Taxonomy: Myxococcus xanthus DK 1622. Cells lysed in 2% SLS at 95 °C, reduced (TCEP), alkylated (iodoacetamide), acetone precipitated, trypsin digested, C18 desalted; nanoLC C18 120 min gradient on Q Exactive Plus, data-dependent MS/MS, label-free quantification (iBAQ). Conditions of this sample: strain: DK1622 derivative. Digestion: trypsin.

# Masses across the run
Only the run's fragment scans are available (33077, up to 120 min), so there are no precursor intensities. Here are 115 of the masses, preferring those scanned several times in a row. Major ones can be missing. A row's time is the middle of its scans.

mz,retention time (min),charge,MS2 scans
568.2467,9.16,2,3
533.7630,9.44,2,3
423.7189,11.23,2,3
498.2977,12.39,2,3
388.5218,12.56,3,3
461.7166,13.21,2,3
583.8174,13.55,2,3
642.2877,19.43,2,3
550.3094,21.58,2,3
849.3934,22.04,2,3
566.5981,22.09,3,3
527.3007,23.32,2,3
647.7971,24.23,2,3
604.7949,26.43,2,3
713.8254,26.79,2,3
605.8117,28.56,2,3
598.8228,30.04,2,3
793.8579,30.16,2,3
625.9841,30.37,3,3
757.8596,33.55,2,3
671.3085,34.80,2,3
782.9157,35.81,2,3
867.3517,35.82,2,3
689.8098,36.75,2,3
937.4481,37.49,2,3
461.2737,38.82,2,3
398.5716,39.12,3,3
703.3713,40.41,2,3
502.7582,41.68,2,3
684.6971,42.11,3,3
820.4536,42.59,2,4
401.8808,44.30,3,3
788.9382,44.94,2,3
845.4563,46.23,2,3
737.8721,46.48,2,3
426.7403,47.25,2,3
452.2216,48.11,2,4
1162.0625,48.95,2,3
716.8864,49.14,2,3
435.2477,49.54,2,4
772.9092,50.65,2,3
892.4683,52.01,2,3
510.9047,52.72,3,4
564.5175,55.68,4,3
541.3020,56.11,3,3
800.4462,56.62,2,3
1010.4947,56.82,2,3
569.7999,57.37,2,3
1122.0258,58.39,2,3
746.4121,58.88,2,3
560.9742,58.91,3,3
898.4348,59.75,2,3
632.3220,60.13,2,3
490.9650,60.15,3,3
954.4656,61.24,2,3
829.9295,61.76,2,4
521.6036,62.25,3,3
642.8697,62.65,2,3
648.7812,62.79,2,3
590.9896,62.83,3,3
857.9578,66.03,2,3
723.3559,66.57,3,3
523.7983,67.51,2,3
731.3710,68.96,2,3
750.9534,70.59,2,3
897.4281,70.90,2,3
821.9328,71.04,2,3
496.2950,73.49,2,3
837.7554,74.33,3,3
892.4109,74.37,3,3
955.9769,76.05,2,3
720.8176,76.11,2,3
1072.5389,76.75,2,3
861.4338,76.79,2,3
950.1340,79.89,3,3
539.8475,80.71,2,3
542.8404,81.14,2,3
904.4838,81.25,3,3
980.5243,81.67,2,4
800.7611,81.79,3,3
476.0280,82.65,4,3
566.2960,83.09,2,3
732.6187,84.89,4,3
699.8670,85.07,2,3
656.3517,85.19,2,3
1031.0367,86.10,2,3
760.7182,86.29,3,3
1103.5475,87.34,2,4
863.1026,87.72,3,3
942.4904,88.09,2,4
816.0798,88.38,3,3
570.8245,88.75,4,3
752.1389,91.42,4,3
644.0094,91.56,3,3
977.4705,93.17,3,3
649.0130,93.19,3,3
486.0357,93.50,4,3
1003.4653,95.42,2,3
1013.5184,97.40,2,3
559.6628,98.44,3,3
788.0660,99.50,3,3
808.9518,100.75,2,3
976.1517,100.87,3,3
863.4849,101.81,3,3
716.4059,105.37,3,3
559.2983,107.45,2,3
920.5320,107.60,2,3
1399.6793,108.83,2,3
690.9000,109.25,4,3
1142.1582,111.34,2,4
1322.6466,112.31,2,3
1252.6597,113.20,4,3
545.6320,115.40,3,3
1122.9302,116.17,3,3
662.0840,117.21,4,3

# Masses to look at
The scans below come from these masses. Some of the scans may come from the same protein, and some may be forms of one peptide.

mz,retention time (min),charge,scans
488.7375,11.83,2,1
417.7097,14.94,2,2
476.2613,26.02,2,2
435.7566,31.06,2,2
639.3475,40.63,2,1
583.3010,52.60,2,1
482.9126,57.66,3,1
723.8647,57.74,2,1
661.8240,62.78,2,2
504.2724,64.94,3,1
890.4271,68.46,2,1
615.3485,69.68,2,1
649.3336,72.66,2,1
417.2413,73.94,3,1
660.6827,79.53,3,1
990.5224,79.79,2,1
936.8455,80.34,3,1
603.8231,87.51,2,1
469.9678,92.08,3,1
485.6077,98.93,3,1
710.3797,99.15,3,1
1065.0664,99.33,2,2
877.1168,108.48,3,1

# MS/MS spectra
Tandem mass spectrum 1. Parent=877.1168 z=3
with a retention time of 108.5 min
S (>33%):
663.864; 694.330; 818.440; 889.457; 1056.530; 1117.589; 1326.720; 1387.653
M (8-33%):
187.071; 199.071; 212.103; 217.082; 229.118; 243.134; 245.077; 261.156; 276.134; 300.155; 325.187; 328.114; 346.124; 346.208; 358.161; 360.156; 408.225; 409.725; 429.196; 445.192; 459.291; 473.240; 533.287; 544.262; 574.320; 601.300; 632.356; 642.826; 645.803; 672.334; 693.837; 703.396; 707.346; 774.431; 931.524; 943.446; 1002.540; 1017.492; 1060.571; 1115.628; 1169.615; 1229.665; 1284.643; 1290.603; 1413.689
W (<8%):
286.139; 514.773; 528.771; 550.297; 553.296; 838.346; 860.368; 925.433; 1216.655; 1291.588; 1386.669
Assignment: FQMAHGGTLLLDEVGELPFDLQAK
ID confidence: 99%
From: Sigma-54 dependent transcriptional regulator, Fis family (MXAN_1565, Q1DC06)
Peaks accounted for: 346.208 -> y3 | 459.291 -> y4 | 574.320 -> y5 | 818.440 -> y7 | 409.725 -> y7++ | 931.524 -> y8 | 1060.571 -> y9 | 1117.589 -> y10 | 1216.655 -> y11 | 276.134 -> b2 | 943.446 -> b9 | 1056.530 -> b10 | 528.771 -> b10++ | 1169.615 -> b11 | 1284.643 -> b12 | 642.826 -> b12++ | 1413.689 -> b13 | 707.346 -> b13++ | 550.297 -> y10-H2O++ | 925.433 -> b9-H2O | 286.139 -> int EVG | 358.161 -> int LDE | 360.156 -> int PFD | 473.240 -> int LPFD | 601.300 -> int PFDLQ | 672.334 -> int PFDLQA
Probable second peptide in the scan: DALEPNLLDAAVGMVAR, charge 2, m/z 877.96; its peaks: 187.071 -> b2 | 300.155 -> b3 | 429.196 -> b4 | 533.287 -> y5 | 632.356 -> y6 | 703.396 -> y7 | 774.431 -> y8 | 889.457 -> y9 | 1002.540 -> y10 | 1115.628 -> y11 | 1229.665 -> y12 | 1326.720 -> y13

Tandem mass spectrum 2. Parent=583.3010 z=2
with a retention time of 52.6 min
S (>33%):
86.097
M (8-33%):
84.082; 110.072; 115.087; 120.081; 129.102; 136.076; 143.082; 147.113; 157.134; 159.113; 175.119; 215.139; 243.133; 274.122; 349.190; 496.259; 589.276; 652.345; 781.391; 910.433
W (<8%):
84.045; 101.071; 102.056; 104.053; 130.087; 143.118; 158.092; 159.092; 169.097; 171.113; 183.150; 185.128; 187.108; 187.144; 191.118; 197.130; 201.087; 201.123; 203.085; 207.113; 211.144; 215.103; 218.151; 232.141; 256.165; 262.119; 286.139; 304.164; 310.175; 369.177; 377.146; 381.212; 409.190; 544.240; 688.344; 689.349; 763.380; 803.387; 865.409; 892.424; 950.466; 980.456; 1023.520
Assignment: AALEEGVFMAK
ID confidence: 99%
From: 6-phosphofructokinase (pfkB, Q1D9T1)
Peaks accounted for: 147.113 -> y1 | 218.151 -> y2 | 349.190 -> y3 | 496.259 -> y4 | 652.345 -> y6 | 781.391 -> y7 | 910.433 -> y8 | 1023.520 -> y9 | 143.082 -> b2 | 256.165 -> b3 | 129.102 -> y1-H2O | 130.087 -> y1-NH3 | 201.123 -> y2-NH3 | 763.380 -> y7-H2O | 892.424 -> y8-H2O | 115.087 -> a2 | 157.134 -> int AL-CO | 185.128 -> int AL | 203.085 -> int MA | 215.139 -> int LE-CO | 243.133 -> int LE | 286.139 -> int EGV | 304.164 -> int GVF | 84.045 -> Imm-E-H2O | 84.082 -> Imm-K-NH3 | 86.097 -> Imm-L/I | 102.056 -> Imm-E | 104.053 -> Imm-M | 120.081 -> Imm-F

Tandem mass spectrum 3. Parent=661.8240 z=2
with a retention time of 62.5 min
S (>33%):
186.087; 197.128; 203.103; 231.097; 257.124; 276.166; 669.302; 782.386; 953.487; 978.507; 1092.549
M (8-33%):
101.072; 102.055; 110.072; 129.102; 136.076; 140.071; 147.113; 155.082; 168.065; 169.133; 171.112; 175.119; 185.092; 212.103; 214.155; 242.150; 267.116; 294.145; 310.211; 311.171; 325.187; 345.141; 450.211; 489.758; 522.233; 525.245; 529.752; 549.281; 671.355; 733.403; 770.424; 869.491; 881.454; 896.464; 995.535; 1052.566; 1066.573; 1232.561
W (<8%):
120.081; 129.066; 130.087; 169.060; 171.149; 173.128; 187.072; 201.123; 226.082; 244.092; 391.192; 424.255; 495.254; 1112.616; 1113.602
Assignment: TENPVLFMDTR
ID confidence: 99%
From: UDP-glucose 6-dehydrogenase (MXAN_1048, Q1DDG4)
Peaks accounted for: 175.119 -> y1 | 276.166 -> y2 | 391.192 -> y3 | 522.233 -> y4 | 669.302 -> y5 | 782.386 -> y6 | 881.454 -> y7 | 978.507 -> y8 | 489.758 -> y8++ | 1092.549 -> y9 | 231.097 -> b2 | 345.141 -> b3 | 203.103 -> a2 | 169.133 -> int PV-CO | 197.128 -> int PV | 212.103 -> int NP | 226.082 -> int EN-H2O | 244.092 -> int EN | 310.211 -> int PVL | 311.171 -> int NPV | 424.255 -> int NPVL | 102.055 -> Imm-E | 120.081 -> Imm-F

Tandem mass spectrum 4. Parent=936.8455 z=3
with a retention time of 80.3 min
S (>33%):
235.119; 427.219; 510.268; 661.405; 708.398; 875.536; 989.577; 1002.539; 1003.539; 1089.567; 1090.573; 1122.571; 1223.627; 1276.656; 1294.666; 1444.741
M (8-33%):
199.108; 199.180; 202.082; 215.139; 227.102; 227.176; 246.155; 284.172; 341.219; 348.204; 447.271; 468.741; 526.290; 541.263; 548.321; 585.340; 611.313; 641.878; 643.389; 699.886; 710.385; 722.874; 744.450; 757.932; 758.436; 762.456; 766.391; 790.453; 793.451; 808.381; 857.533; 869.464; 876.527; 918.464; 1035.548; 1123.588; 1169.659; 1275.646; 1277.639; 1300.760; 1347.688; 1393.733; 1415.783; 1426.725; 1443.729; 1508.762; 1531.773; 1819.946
Assignment: PHIVTLTLNPTIDVATSVPEVTPEHK
ID confidence: 99%
From: 6-phosphofructokinase (pfkB, Q1D9T1)
Peaks accounted for: 284.172 -> y2 | 510.268 -> y4 | 611.313 -> y5 | 710.385 -> y6 | 468.741 -> y8++ | 1035.548 -> y9 | 1122.571 -> y10 | 1223.627 -> y11 | 1294.666 -> y12 | 1393.733 -> y13 | 1508.762 -> y14 | 1819.946 -> y17 | 235.119 -> b2 | 348.204 -> b3 | 447.271 -> b4 | 548.321 -> b5 | 661.405 -> b6 | 762.456 -> b7 | 875.536 -> b8 | 989.577 -> b9 | 1300.760 -> b12 | 1415.783 -> b13 | 708.398 -> b13++ | 757.932 -> b14++ | 793.451 -> b15++ | 918.464 -> y8-H2O | 1276.656 -> y12-H2O | 1277.639 -> y12-NH3 | 643.389 -> b6-H2O | 857.533 -> b8-H2O | 1169.659 -> b11-H2O | 585.340 -> b11-H2O++ | 641.878 -> b12-H2O++ | 699.886 -> b13-NH3++ | 199.108 -> int PT | 215.139 -> int TL | 227.102 -> int PE | 427.219 -> int PTID | 526.290 -> int PTIDV | 758.436 -> b14++ iso1
Probable second peptide in the scan: LLNSPAWSPDGQFIVAR, charge 2, m/z 936.00; its peaks: 227.176 -> b2 | 246.155 -> y2 | 341.219 -> b3 | 790.453 -> y7 | 1002.539 -> y9 | 1089.567 -> y10 | 1275.646 -> y11 | 1443.729 -> y13

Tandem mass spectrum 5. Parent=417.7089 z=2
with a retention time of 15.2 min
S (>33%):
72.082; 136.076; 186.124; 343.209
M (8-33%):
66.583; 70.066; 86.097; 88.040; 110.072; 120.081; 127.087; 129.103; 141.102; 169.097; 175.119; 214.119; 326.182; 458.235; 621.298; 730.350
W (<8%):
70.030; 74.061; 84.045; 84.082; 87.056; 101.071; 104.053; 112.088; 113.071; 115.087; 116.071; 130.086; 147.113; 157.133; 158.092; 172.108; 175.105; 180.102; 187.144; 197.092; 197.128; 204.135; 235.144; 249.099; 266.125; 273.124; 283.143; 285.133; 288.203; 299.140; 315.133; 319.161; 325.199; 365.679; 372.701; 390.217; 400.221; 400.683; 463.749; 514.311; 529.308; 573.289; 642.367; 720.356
Assignment: NVYDPAR
ID confidence: 99%
From: UDP-glucose 6-dehydrogenase (MXAN_1048, Q1DDG4)
Peaks accounted for: 175.119 -> y1 | 343.209 -> y3 | 458.235 -> y4 | 621.298 -> y5 | 214.119 -> b2 | 158.092 -> y1-NH3 | 325.199 -> y3-H2O | 326.182 -> y3-NH3 | 197.092 -> b2-NH3 | 87.056 -> a1 | 186.124 -> a2 | 141.102 -> int PA-CO | 169.097 -> int PA | 70.066 -> Imm-P | 72.082 -> Imm-V | 88.040 -> Imm-D | 112.088 -> Imm-R-NH3 | 136.076 -> Imm-Y

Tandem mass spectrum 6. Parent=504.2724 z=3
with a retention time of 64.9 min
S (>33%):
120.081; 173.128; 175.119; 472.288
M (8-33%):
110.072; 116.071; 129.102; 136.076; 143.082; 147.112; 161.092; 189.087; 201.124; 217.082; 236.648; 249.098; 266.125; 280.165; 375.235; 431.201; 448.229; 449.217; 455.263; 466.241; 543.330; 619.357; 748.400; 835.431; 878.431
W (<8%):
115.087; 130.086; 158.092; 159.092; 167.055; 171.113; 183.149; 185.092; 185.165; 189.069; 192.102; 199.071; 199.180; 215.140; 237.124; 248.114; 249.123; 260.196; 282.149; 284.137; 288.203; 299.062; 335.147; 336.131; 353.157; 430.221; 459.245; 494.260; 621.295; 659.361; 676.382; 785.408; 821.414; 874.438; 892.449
Assignment: QHSLPLSEFPSLR
ID confidence: 99%
From: Sigma-54 dependent transcriptional regulator, Fis family (MXAN_1565, Q1DC06)
Peaks accounted for: 175.119 -> y1 | 288.203 -> y2 | 375.235 -> y3 | 472.288 -> y4 | 236.648 -> y4++ | 619.357 -> y5 | 748.400 -> y6 | 835.431 -> y7 | 266.125 -> b2 | 353.157 -> b3 | 466.241 -> b4 | 282.149 -> b5++ | 676.382 -> b6 | 892.449 -> b8 | 158.092 -> y1-NH3 | 455.263 -> y4-NH3 | 248.114 -> b2-H2O | 249.098 -> b2-NH3 | 335.147 -> b3-H2O | 336.131 -> b3-NH3 | 448.229 -> b4-H2O | 449.217 -> b4-NH3 | 874.438 -> b8-H2O | 173.128 -> int SL-CO | 185.092 -> int PS | 189.087 -> int SE-CO | 199.071 -> int SE-H2O | 201.124 -> int SL | 217.082 -> int SE | 110.072 -> Imm-H | 120.081 -> Imm-F

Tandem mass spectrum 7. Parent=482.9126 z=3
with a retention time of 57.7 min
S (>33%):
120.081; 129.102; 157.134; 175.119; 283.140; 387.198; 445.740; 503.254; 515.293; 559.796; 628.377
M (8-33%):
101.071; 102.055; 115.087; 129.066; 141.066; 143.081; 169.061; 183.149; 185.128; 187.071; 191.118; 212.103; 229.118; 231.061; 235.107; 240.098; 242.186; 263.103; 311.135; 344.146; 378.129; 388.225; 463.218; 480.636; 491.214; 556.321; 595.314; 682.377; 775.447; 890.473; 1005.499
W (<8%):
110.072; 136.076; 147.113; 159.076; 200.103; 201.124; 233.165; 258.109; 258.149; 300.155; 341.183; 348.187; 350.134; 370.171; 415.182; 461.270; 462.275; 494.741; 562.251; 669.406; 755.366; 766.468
Assignment: EGAALDDFLKPDR
ID confidence: 99%
From: UDP-glucose 6-dehydrogenase (MXAN_1048, Q1DDG4)
Peaks accounted for: 175.119 -> y1 | 387.198 -> y3 | 515.293 -> y4 | 258.149 -> y4++ | 628.377 -> y5 | 775.447 -> y6 | 388.225 -> y6++ | 890.473 -> y7 | 445.740 -> y7++ | 1005.499 -> y8 | 503.254 -> y8++ | 559.796 -> y9++ | 595.314 -> y10++ | 187.071 -> b2 | 258.109 -> b3 | 370.171 -> y3-NH3 | 494.741 -> y8-NH3++ | 169.061 -> b2-H2O | 240.098 -> b3-H2O | 311.135 -> b4-H2O | 102.055 -> a1 | 159.076 -> a2 | 101.071 -> int GA-CO | 115.087 -> int AA-CO | 129.066 -> int GA | 143.081 -> int AA | 157.134 -> int AL-CO | 185.128 -> int AL | 200.103 -> int GAA | 201.124 -> int LD-CO | 229.118 -> int LD | 231.061 -> int DD | 235.107 -> int DF-CO | 242.186 -> int LK | 263.103 -> int DF | 300.155 -> int ALD | 341.183 -> int KPD | 344.146 -> int LDD | 378.129 -> int DDF | 415.182 -> int ALDD | 491.214 -> int LDDF | 120.081 -> Imm-F

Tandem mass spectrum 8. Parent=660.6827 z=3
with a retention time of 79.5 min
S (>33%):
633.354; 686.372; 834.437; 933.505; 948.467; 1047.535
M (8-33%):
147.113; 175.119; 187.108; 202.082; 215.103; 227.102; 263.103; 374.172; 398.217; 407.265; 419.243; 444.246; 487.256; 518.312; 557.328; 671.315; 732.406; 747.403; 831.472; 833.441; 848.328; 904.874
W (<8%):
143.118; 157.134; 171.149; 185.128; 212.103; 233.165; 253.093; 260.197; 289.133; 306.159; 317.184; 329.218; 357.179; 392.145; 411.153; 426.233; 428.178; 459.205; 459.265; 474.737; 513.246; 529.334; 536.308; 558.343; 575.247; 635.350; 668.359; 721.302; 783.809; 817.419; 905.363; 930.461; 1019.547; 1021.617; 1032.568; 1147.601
Assignment: KVTDIEFDVVSNPEFLK
ID confidence: 99%
From: UDP-glucose 6-dehydrogenase (MXAN_1048, Q1DDG4)
Peaks accounted for: 147.113 -> y1 | 260.197 -> y2 | 407.265 -> y3 | 536.308 -> y4 | 317.184 -> y5++ | 747.403 -> y6 | 834.437 -> y7 | 933.505 -> y8 | 1032.568 -> y9 | 1147.601 -> y10 | 329.218 -> b3 | 444.246 -> b4 | 557.328 -> b5 | 686.372 -> b6 | 833.441 -> b7 | 948.467 -> b8 | 474.737 -> b8++ | 1047.535 -> b9 | 426.233 -> b4-H2O | 668.359 -> b6-H2O | 930.461 -> b8-H2O | 529.334 -> a5 | 1019.547 -> a9 | 187.108 -> int VS | 202.082 -> int SN | 212.103 -> int NP | 215.103 -> int DV | 227.102 -> int PE | 263.103 -> int FD | 374.172 -> int PEF | 392.145 -> int EFD | 428.178 -> int SNPE | 459.205 -> int TDIE | 487.256 -> int PEFL

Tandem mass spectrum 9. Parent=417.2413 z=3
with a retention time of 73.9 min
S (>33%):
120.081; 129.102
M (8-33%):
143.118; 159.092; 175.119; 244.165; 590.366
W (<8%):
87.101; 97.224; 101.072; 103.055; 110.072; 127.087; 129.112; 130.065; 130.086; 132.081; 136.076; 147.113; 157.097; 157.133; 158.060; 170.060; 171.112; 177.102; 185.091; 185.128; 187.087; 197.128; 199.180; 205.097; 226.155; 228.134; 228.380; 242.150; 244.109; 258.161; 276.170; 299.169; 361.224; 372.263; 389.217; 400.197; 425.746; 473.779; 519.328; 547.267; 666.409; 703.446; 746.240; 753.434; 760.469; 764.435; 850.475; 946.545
Assignment: FGVWGLAFKPK
ID confidence: 99%
From: UDP-glucose 6-dehydrogenase (MXAN_1048, Q1DDG4)
Peaks accounted for: 147.113 -> y1 | 244.165 -> y2 | 372.263 -> y3 | 519.328 -> y4 | 590.366 -> y5 | 703.446 -> y6 | 760.469 -> y7 | 946.545 -> y8 | 473.779 -> y8++ | 205.097 -> b2 | 547.267 -> b5 | 129.102 -> y1-H2O | 130.086 -> y1-NH3 | 226.155 -> y2-H2O | 187.087 -> b2-H2O | 177.102 -> a2 | 276.170 -> a3 | 143.118 -> int GL-CO | 157.097 -> int GV | 157.133 -> int LA-CO | 171.112 -> int GL | 185.128 -> int LA | 242.150 -> int GLA | 244.109 -> int WG | 389.217 -> int GLAF | 400.197 -> int GVWG | 120.081 -> Imm-F | 159.092 -> Imm-W

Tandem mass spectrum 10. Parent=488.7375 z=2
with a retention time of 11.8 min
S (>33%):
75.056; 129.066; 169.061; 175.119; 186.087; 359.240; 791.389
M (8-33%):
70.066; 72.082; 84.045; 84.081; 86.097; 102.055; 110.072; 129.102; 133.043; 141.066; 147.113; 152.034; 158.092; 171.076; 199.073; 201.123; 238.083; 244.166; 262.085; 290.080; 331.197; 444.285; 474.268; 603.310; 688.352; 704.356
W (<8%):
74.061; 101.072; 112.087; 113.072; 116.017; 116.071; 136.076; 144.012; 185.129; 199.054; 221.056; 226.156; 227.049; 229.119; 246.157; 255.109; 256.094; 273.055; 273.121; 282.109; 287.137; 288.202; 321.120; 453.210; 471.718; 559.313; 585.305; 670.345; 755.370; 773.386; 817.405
Assignment: GQSTEDALR
ID confidence: 99%
From: 6-phosphofructokinase (pfkB, Q1D9T1)
Peaks accounted for: 175.119 -> y1 | 288.202 -> y2 | 359.240 -> y3 | 474.268 -> y4 | 603.310 -> y5 | 704.356 -> y6 | 791.389 -> y7 | 186.087 -> b2 | 273.121 -> b3 | 773.386 -> y7-H2O | 169.061 -> b2-NH3 | 255.109 -> b3-H2O | 256.094 -> b3-NH3 | 158.092 -> a2 | 185.129 -> int AL | 74.061 -> Imm-T | 84.045 -> Imm-E-H2O | 86.097 -> Imm-L/I | 101.072 -> Imm-Q | 102.055 -> Imm-E | 112.087 -> Imm-R-NH3

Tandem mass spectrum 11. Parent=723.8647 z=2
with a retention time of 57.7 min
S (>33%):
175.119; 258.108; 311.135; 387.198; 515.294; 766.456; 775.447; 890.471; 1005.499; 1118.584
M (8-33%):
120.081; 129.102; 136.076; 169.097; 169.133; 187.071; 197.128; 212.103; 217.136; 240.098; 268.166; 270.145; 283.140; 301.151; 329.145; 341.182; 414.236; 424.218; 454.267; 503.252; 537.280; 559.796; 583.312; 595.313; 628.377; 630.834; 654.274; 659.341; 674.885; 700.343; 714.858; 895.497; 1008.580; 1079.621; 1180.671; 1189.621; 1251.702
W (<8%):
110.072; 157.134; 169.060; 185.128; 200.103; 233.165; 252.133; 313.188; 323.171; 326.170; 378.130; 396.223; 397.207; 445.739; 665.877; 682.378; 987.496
Same neutral mass as scan 7, in a different charge state and at about the same time. The peaks in common include scan 7's y5, y6, y7, y7++, y8, y8++, y9++ and y10++.
Assignment: EGAALDDFLKPDR
ID confidence: 99%
From: UDP-glucose 6-dehydrogenase (MXAN_1048, Q1DDG4)
Peaks accounted for: 175.119 -> y1 | 387.198 -> y3 | 515.294 -> y4 | 628.377 -> y5 | 775.447 -> y6 | 890.471 -> y7 | 445.739 -> y7++ | 1005.499 -> y8 | 503.252 -> y8++ | 1118.584 -> y9 | 559.796 -> y9++ | 1189.621 -> y10 | 595.313 -> y10++ | 630.834 -> y11++ | 659.341 -> y12++ | 187.071 -> b2 | 258.108 -> b3 | 329.145 -> b4 | 987.496 -> y8-H2O | 169.060 -> b2-H2O | 240.098 -> b3-H2O | 311.135 -> b4-H2O | 424.218 -> b5-H2O | 654.274 -> b7-H2O | 301.151 -> a4 | 714.858 -> precursor-H2O++ | 157.134 -> int AL-CO | 185.128 -> int AL | 200.103 -> int GAA | 313.188 -> int GAAL | 341.182 -> int KPD | 378.130 -> int DDF | 454.267 -> int LKPD | 120.081 -> Imm-F
Probable second peptide in the scan: VPATALEPLGVQPR, charge 2, m/z 724.42; its peaks: 197.128 -> b2 | 268.166 -> b3 | 682.378 -> b7 | 766.456 -> y7 | 895.497 -> y8 | 1008.580 -> y9 | 1079.621 -> y10 | 1180.671 -> y11 | 1251.702 -> y12

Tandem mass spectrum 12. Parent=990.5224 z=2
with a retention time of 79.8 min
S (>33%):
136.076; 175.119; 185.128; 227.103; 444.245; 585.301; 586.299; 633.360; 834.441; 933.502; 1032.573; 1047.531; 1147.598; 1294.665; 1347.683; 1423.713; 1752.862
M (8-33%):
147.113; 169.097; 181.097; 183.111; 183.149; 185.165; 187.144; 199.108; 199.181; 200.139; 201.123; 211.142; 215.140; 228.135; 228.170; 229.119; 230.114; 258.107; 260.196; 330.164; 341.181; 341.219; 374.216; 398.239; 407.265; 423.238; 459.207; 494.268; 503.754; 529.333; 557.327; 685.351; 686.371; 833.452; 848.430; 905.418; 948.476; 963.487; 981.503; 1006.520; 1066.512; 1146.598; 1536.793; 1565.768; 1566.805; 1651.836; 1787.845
The same neutral mass as scan 8, at another charge and at about the same time. The peaks in common include that scan's b9, y1, y2, y3, y7, y8, y9 and y10.
Assignment: KVTDIEFDVVSNPEFLK
ID confidence: 99%
From: UDP-glucose 6-dehydrogenase (MXAN_1048, Q1DDG4)
Peaks accounted for: 147.113 -> y1 | 260.196 -> y2 | 407.265 -> y3 | 633.360 -> y5 | 834.441 -> y7 | 933.502 -> y8 | 1032.573 -> y9 | 1147.598 -> y10 | 1294.665 -> y11 | 1423.713 -> y12 | 1536.793 -> y13 | 1651.836 -> y14 | 1752.862 -> y15 | 228.170 -> b2 | 444.245 -> b4 | 557.327 -> b5 | 686.371 -> b6 | 948.476 -> b8 | 1047.531 -> b9 | 1146.598 -> b10 | 1347.683 -> b12 | 211.142 -> b2-NH3 | 529.333 -> a5 | 981.503 -> precursor-H2O++ | 183.111 -> int VT-H2O | 199.108 -> int PE-CO | 201.123 -> int VT | 227.103 -> int PE | 229.119 -> int DI | 330.164 -> int TDI | 459.207 -> int TDIE

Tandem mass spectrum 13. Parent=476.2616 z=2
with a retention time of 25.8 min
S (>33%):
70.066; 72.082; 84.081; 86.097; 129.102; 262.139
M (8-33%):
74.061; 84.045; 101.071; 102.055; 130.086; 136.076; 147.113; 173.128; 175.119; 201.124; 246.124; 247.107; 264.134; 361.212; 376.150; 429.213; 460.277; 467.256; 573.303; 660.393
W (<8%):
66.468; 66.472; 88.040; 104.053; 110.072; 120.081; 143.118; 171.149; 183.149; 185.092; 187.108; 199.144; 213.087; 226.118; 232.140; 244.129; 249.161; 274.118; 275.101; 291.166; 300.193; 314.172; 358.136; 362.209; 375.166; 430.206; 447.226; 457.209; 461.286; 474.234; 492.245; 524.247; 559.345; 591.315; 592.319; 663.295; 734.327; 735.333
Assignment: QYTVVVDK
ID confidence: 99%
From: UDP-glucose 6-dehydrogenase (MXAN_1048, Q1DDG4)
Peaks accounted for: 147.113 -> y1 | 262.139 -> y2 | 361.212 -> y3 | 460.277 -> y4 | 559.345 -> y5 | 660.393 -> y6 | 492.245 -> b4 | 591.315 -> b5 | 129.102 -> y1-H2O | 130.086 -> y1-NH3 | 244.129 -> y2-H2O | 274.118 -> b2-H2O | 275.101 -> b2-NH3 | 375.166 -> b3-H2O | 376.150 -> b3-NH3 | 474.234 -> b4-H2O | 573.303 -> b5-H2O | 101.071 -> a1 | 264.134 -> a2 | 467.256 -> precursor-H2O++ | 171.149 -> int VV-CO | 173.128 -> int TV-CO | 199.144 -> int VV | 201.124 -> int TV | 300.193 -> int TVV | 314.172 -> int VVD | 72.082 -> Imm-V | 74.061 -> Imm-T | 84.045 -> Imm-Q-NH3 | 84.081 -> Imm-K-NH3 | 88.040 -> Imm-D | 136.076 -> Imm-Y

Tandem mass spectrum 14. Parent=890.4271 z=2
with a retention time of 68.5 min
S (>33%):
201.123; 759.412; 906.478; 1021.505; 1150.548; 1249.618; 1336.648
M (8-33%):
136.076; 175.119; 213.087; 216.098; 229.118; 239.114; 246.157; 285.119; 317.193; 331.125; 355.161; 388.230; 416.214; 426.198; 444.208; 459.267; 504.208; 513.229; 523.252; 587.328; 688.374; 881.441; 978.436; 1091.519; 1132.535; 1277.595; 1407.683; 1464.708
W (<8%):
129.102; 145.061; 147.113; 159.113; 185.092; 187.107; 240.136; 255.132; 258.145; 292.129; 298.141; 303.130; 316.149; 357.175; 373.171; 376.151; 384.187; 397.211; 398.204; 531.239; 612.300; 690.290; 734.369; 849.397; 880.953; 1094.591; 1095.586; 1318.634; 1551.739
Assignment: DLSGASVEDFATQAAAAR
ID confidence: 99%
From: 6-phosphofructokinase (pfkB, Q1D9T1)
Peaks accounted for: 175.119 -> y1 | 246.157 -> y2 | 317.193 -> y3 | 388.230 -> y4 | 459.267 -> y5 | 587.328 -> y6 | 688.374 -> y7 | 759.412 -> y8 | 906.478 -> y9 | 1021.505 -> y10 | 1150.548 -> y11 | 1249.618 -> y12 | 1336.648 -> y13 | 1407.683 -> y14 | 1464.708 -> y15 | 1551.739 -> y16 | 229.118 -> b2 | 316.149 -> b3 | 373.171 -> b4 | 444.208 -> b5 | 531.239 -> b6 | 1132.535 -> y11-H2O | 1318.634 -> y13-H2O | 298.141 -> b3-H2O | 355.161 -> b4-H2O | 426.198 -> b5-H2O | 513.229 -> b6-H2O | 612.300 -> b7-H2O | 201.123 -> a2 | 416.214 -> a5 | 145.061 -> int SG | 159.113 -> int SV-CO | 187.107 -> int SV | 216.098 -> int SGA | 240.136 -> int LSG-H2O | 258.145 -> int LSG | 303.130 -> int SGAS
Probable second peptide in the scan: DPYQWLEDSSDAQVK, charge 2, m/z 890.91; its peaks: 147.113 -> y1 | 213.087 -> b2 | 376.151 -> b3 | 504.208 -> b4 | 690.290 -> b5 | 734.369 -> y7 | 849.397 -> y8 | 978.436 -> y9 | 1091.519 -> y10 | 1277.595 -> y11

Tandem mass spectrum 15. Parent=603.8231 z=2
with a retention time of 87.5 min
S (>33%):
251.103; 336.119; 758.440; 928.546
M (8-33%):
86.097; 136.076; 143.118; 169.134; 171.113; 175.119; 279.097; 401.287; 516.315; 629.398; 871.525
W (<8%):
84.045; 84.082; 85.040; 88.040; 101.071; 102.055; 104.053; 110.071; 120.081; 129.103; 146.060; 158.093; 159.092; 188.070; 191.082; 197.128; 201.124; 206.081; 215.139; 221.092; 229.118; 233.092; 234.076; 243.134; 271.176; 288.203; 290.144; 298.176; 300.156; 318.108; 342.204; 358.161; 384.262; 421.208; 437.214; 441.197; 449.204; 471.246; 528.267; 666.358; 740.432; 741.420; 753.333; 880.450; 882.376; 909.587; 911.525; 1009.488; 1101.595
Assignment: DYGLELDLLR
ID confidence: 99%
From: UDP-glucose 6-dehydrogenase (MXAN_1048, Q1DDG4)
Peaks accounted for: 175.119 -> y1 | 288.203 -> y2 | 401.287 -> y3 | 516.315 -> y4 | 629.398 -> y5 | 758.440 -> y6 | 871.525 -> y7 | 928.546 -> y8 | 279.097 -> b2 | 336.119 -> b3 | 449.204 -> b4 | 158.093 -> y1-NH3 | 271.176 -> y2-NH3 | 384.262 -> y3-NH3 | 740.432 -> y6-H2O | 741.420 -> y6-NH3 | 911.525 -> y8-NH3 | 318.108 -> b3-H2O | 88.040 -> a1 | 251.103 -> a2 | 421.208 -> a4 | 201.124 -> int LD-CO | 215.139 -> int LE-CO | 221.092 -> int YG | 229.118 -> int LD | 243.134 -> int LE | 342.204 -> int LDL | 358.161 -> int ELD | 471.246 -> int LELD | 84.045 -> Imm-E-H2O | 86.097 -> Imm-L/I | 102.055 -> Imm-E | 136.076 -> Imm-Y
Probable second peptide in the scan: GLETTLDVVEGMQFDR, charge 3, m/z 603.96; its peaks: 171.113 -> b2 | 290.144 -> y2 | 300.156 -> b3 | 437.214 -> y3 | 753.333 -> y6 | 882.376 -> y7

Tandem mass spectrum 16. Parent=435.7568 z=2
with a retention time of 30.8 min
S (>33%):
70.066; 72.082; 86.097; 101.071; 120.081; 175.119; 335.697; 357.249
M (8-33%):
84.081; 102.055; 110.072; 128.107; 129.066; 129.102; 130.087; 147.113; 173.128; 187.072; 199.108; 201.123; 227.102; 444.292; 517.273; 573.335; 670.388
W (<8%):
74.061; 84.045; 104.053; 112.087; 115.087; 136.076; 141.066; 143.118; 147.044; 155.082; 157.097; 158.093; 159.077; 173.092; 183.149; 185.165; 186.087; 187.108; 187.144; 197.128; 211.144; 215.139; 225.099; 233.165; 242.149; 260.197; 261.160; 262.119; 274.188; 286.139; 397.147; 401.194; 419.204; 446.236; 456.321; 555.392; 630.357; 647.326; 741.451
Assignment: VTPEGLVR
ID confidence: 98%
From: Sigma-54 dependent transcriptional regulator, Fis family (MXAN_1565, Q1DC06)
Peaks accounted for: 175.119 -> y1 | 274.188 -> y2 | 444.292 -> y4 | 573.335 -> y5 | 670.388 -> y6 | 335.697 -> y6++ | 201.123 -> b2 | 158.093 -> y1-NH3 | 173.128 -> a2 | 159.077 -> int EG-CO | 187.072 -> int EG | 199.108 -> int TP | 227.102 -> int PE | 70.066 -> Imm-P | 72.082 -> Imm-V | 74.061 -> Imm-T | 84.045 -> Imm-E-H2O | 86.097 -> Imm-L/I | 102.055 -> Imm-E | 112.087 -> Imm-R-NH3
Probable second peptide in the scan: GALLAAAER, charge 2, m/z 436.25; its peaks: 129.066 -> b2 | 242.149 -> b3 | 446.236 -> y4 | 517.273 -> y5 | 630.357 -> y6

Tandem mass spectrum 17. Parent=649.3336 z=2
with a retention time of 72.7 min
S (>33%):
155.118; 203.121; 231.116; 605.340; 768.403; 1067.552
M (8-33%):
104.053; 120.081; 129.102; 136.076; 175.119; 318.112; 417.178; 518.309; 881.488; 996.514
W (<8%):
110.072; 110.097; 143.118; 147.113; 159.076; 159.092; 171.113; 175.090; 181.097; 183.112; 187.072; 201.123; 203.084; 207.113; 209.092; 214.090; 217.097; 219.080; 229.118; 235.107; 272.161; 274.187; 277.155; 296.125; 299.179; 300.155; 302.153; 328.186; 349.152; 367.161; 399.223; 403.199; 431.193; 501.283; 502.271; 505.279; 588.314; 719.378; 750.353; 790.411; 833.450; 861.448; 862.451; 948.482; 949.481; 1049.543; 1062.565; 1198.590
Assignment: VMADLYSPFVR
ID confidence: 99%
From: UDP-glucose 6-dehydrogenase (MXAN_1048, Q1DDG4)
Peaks accounted for: 175.119 -> y1 | 274.187 -> y2 | 518.309 -> y4 | 605.340 -> y5 | 768.403 -> y6 | 881.488 -> y7 | 996.514 -> y8 | 1067.552 -> y9 | 1198.590 -> y10 | 231.116 -> b2 | 302.153 -> b3 | 417.178 -> b4 | 501.283 -> y4-NH3 | 588.314 -> y5-NH3 | 1049.543 -> y9-H2O | 203.121 -> a2 | 159.076 -> int AD-CO | 175.090 -> int MA-CO | 187.072 -> int AD | 201.123 -> int DL-CO | 203.084 -> int MA | 229.118 -> int DL | 277.155 -> int LY | 300.155 -> int ADL | 318.112 -> int MAD | 431.193 -> int MADL | 104.053 -> Imm-M | 120.081 -> Imm-F | 136.076 -> Imm-Y

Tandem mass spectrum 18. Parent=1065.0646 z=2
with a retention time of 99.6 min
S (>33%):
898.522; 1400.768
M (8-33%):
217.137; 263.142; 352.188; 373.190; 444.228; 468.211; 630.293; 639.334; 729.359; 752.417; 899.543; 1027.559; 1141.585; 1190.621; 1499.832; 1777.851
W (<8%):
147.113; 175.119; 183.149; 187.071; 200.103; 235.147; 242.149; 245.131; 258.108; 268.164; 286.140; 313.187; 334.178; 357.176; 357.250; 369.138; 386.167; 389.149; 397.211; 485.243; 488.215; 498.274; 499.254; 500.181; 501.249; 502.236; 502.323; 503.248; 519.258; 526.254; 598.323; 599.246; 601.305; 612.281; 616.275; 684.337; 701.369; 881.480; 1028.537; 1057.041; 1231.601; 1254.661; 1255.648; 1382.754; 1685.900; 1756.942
Assignment: MLQAGEVPIYEPGLEELIK
ID confidence: 99%
From: UDP-glucose 6-dehydrogenase (MXAN_1048, Q1DDG4)
Peaks accounted for: 147.113 -> y1 | 502.323 -> y4 | 898.522 -> y8 | 1027.559 -> y9 | 1190.621 -> y10 | 1400.768 -> y12 | 1499.832 -> y13 | 1685.900 -> y15 | 1756.942 -> y16 | 245.131 -> b2 | 373.190 -> b3 | 444.228 -> b4 | 501.249 -> b5 | 630.293 -> b6 | 729.359 -> b7 | 1231.601 -> b11 | 1382.754 -> y12-H2O | 612.281 -> b6-H2O | 217.137 -> a2 | 701.369 -> a7 | 187.071 -> int GE | 200.103 -> int QA | 242.149 -> int LQ | 258.108 -> int AGE | 268.164 -> int PGL | 286.140 -> int GEV | 313.187 -> int LQA | 357.176 -> int AGEV | 386.167 -> int QAGE | 397.211 -> int EPGL | 503.248 -> int PIYE | 526.254 -> int PGLEE | 639.334 -> int PGLEEL

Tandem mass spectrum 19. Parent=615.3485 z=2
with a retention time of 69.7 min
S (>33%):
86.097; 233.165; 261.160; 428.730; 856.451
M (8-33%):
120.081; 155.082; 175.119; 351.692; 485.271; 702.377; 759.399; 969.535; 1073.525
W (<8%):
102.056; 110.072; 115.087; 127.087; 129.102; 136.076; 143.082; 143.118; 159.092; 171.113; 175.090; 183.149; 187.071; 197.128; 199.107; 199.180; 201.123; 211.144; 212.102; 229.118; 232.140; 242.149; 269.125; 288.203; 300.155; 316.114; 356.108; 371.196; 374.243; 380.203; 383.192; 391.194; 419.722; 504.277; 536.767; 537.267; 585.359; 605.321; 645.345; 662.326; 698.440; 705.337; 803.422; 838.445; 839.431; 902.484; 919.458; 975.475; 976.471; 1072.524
Assignment: FILPGPTLSER
ID confidence: 99%
From: 6-phosphofructokinase (pfkB, Q1D9T1)
Peaks accounted for: 175.119 -> y1 | 391.194 -> y3 | 504.277 -> y4 | 605.321 -> y5 | 702.377 -> y6 | 351.692 -> y6++ | 759.399 -> y7 | 380.203 -> y7++ | 856.451 -> y8 | 428.730 -> y8++ | 969.535 -> y9 | 485.271 -> y9++ | 261.160 -> b2 | 374.243 -> b3 | 371.196 -> y7-H2O++ | 838.445 -> y8-H2O | 839.431 -> y8-NH3 | 419.722 -> y8-H2O++ | 233.165 -> a2 | 127.087 -> int PG-CO | 155.082 -> int PG | 171.113 -> int PT-CO | 183.149 -> int LP-CO | 199.107 -> int PT | 201.123 -> int LS | 211.144 -> int LP | 86.097 -> Imm-L/I | 102.056 -> Imm-E | 120.081 -> Imm-F

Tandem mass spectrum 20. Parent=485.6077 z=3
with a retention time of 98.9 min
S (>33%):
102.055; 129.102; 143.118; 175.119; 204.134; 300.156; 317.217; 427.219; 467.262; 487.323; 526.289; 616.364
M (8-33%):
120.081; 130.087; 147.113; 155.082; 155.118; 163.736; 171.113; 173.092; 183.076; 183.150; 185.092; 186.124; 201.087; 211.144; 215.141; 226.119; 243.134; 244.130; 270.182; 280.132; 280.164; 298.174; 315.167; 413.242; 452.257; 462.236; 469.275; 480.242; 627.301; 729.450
Assignment: EAPSIEVIEGLIGK
ID confidence: 98%
From: UDP-glucose 6-dehydrogenase (MXAN_1048, Q1DDG4)
Peaks accounted for: 147.113 -> y1 | 204.134 -> y2 | 317.217 -> y3 | 487.323 -> y5 | 616.364 -> y6 | 729.450 -> y7 | 201.087 -> b2 | 627.301 -> b6 | 129.102 -> y1-H2O | 130.087 -> y1-NH3 | 186.124 -> y2-H2O | 183.076 -> b2-H2O | 280.132 -> b3-H2O | 480.242 -> b5-H2O | 102.055 -> a1 | 173.092 -> a2 | 143.118 -> int GL-CO | 171.113 -> int GL | 185.092 -> int PS | 243.134 -> int IE | 280.164 -> int PSI-H2O | 298.174 -> int PSI | 300.156 -> int IEG | 413.242 -> int IEGL | 427.219 -> int PSIE | 526.289 -> int PSIEV

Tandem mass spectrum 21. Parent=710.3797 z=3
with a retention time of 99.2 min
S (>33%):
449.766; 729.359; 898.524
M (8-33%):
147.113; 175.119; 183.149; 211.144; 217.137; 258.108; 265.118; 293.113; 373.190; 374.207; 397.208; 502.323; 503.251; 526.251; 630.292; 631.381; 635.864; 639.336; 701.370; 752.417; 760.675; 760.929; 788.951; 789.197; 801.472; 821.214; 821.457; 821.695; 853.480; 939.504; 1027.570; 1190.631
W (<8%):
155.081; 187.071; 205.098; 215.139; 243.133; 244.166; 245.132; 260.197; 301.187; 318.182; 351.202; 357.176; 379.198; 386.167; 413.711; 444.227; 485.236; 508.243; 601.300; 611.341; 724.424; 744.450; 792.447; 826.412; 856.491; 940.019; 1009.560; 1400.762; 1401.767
The same neutral mass as scan 18, in a different charge state and at about the same time. Recurring here: that scan's b6, b7, y1, y4, y8, y9, y10 and y12.
Assignment: MLQAGEVPIYEPGLEELIK
ID confidence: 99%
From: UDP-glucose 6-dehydrogenase (MXAN_1048, Q1DDG4)
Peaks accounted for: 147.113 -> y1 | 260.197 -> y2 | 502.323 -> y4 | 744.450 -> y6 | 801.472 -> y7 | 898.524 -> y8 | 449.766 -> y8++ | 1027.570 -> y9 | 1190.631 -> y10 | 1400.762 -> y12 | 245.132 -> b2 | 373.190 -> b3 | 444.227 -> b4 | 630.292 -> b6 | 729.359 -> b7 | 826.412 -> b8 | 939.504 -> b9 | 1009.560 -> y9-H2O | 217.137 -> a2 | 701.370 -> a7 | 155.081 -> int PG | 183.149 -> int PI-CO | 187.071 -> int GE | 211.144 -> int PI | 215.139 -> int LE-CO | 243.133 -> int LE | 258.108 -> int AGE | 265.118 -> int YE-CO | 293.113 -> int YE | 357.176 -> int AGEV | 374.207 -> int PIY | 386.167 -> int QAGE | 397.208 -> int EPGL | 503.251 -> int PIYE | 526.251 -> int PGLEE | 639.336 -> int PGLEEL | 1401.767 -> y12 iso1

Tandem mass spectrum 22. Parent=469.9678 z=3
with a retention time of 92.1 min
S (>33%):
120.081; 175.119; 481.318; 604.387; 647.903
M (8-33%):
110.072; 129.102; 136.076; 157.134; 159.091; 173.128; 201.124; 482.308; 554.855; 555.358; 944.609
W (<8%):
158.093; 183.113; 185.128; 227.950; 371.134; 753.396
Assignment: LSVFPLRLPPLR
ID confidence: 99%
From: Sigma-54 dependent transcriptional regulator, Fis family (MXAN_1565, Q1DC06)
Peaks accounted for: 175.119 -> y1 | 482.308 -> y4 | 481.318 -> y8++ | 554.855 -> y9++ | 604.387 -> y10++ | 647.903 -> y11++ | 201.124 -> b2 | 158.093 -> y1-NH3 | 944.609 -> y8-NH3 | 183.113 -> b2-H2O | 173.128 -> a2 | 120.081 -> Imm-F | 555.358 -> y9++ iso1

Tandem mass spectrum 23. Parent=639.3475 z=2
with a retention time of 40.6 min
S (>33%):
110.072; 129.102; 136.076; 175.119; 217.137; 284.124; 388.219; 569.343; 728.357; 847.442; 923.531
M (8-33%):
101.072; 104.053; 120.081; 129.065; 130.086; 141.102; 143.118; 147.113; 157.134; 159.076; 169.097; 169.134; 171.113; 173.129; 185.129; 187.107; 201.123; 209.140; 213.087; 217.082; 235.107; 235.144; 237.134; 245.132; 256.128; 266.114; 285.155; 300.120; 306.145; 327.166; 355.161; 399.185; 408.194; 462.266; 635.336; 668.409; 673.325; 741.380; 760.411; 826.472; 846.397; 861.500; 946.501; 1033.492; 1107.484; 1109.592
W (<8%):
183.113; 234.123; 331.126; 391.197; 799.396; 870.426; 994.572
Assignment: APDAPSAVPLSPR
ID confidence: 99%
From: XdhC/CoxI family protein (MXAN_6109, Q1CZC9)
Peaks accounted for: 175.119 -> y1 | 569.343 -> y5 | 668.409 -> y6 | 826.472 -> y8 | 923.531 -> y9 | 462.266 -> y9++ | 994.572 -> y10 | 1109.592 -> y11 | 169.097 -> b2 | 284.124 -> b3 | 355.161 -> b4 | 266.114 -> b3-H2O | 141.102 -> a2 | 256.128 -> a3 | 327.166 -> a4

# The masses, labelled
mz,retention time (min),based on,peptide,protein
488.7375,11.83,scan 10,GQSTEDALR,pfkB
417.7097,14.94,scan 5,NVYDPAR,UDP-glucose 6-dehydrogenase (Q1DDG4)
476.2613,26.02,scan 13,QYTVVVDK,UDP-glucose 6-dehydrogenase (Q1DDG4)
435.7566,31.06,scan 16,VTPEGLVR,"Sigma-54 dependent transcriptional regulator, Fis family (Q1DC06)"
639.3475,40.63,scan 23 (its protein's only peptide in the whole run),APDAPSAVPLSPR,XdhC/CoxI family protein (Q1CZC9) (rests on one peptide)
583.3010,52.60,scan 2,AALEEGVFMAK,pfkB
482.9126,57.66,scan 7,EGAALDDFLKPDR,UDP-glucose 6-dehydrogenase (Q1DDG4)
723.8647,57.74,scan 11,EGAALDDFLKPDR,UDP-glucose 6-dehydrogenase (Q1DDG4)
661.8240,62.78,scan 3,TENPVLFMDTR,UDP-glucose 6-dehydrogenase (Q1DDG4)
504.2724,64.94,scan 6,QHSLPLSEFPSLR,"Sigma-54 dependent transcriptional regulator, Fis family (Q1DC06)"
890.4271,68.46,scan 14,DLSGASVEDFATQAAAAR,pfkB
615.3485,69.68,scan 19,FILPGPTLSER,pfkB
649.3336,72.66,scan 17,VMADLYSPFVR,UDP-glucose 6-dehydrogenase (Q1DDG4)
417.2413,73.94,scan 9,FGVWGLAFKPK,UDP-glucose 6-dehydrogenase (Q1DDG4)
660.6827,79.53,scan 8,KVTDIEFDVVSNPEFLK,UDP-glucose 6-dehydrogenase (Q1DDG4)
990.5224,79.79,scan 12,KVTDIEFDVVSNPEFLK,UDP-glucose 6-dehydrogenase (Q1DDG4)
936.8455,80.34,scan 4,PHIVTLTLNPTIDVATSVPEVTPEHK,pfkB
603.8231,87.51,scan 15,DYGLELDLLR,UDP-glucose 6-dehydrogenase (Q1DDG4)
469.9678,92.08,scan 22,LSVFPLRLPPLR,"Sigma-54 dependent transcriptional regulator, Fis family (Q1DC06)"
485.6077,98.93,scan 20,EAPSIEVIEGLIGK,UDP-glucose 6-dehydrogenase (Q1DDG4)
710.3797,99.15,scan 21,MLQAGEVPIYEPGLEELIK,UDP-glucose 6-dehydrogenase (Q1DDG4)
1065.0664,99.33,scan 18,MLQAGEVPIYEPGLEELIK,UDP-glucose 6-dehydrogenase (Q1DDG4)
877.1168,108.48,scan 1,FQMAHGGTLLLDEVGELPFDLQAK,"Sigma-54 dependent transcriptional regulator, Fis family (Q1DC06)"

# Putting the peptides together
- Scans 1, 6, 16 and 22: 4 peptides of Sigma-54 dependent transcriptional regulator, Fis family (MXAN_1565, Q1DC06). These scans cover residues 74-86, 290-313, 363-374 and 402-409 of its 531 residues.
- Scans 2, 4, 10, 14 and 19: 5 peptides of 6-phosphofructokinase (pfkB, Q1D9T1). These scans cover residues 2-27, 106-116, 175-185, 193-210 and 269-277 of its 315 residues.
- Scans 3, 5, 7, 8, 9, 11, 12, 13, 15, 17, 18, 20 and 21: 10 peptides of UDP-glucose 6-dehydrogenase (MXAN_1048, Q1DDG4). These scans cover residues 38-56, 112-119, 136-165, 178-199, 275-284, 313-323, 329-342 and 412-418 of its 432 residues.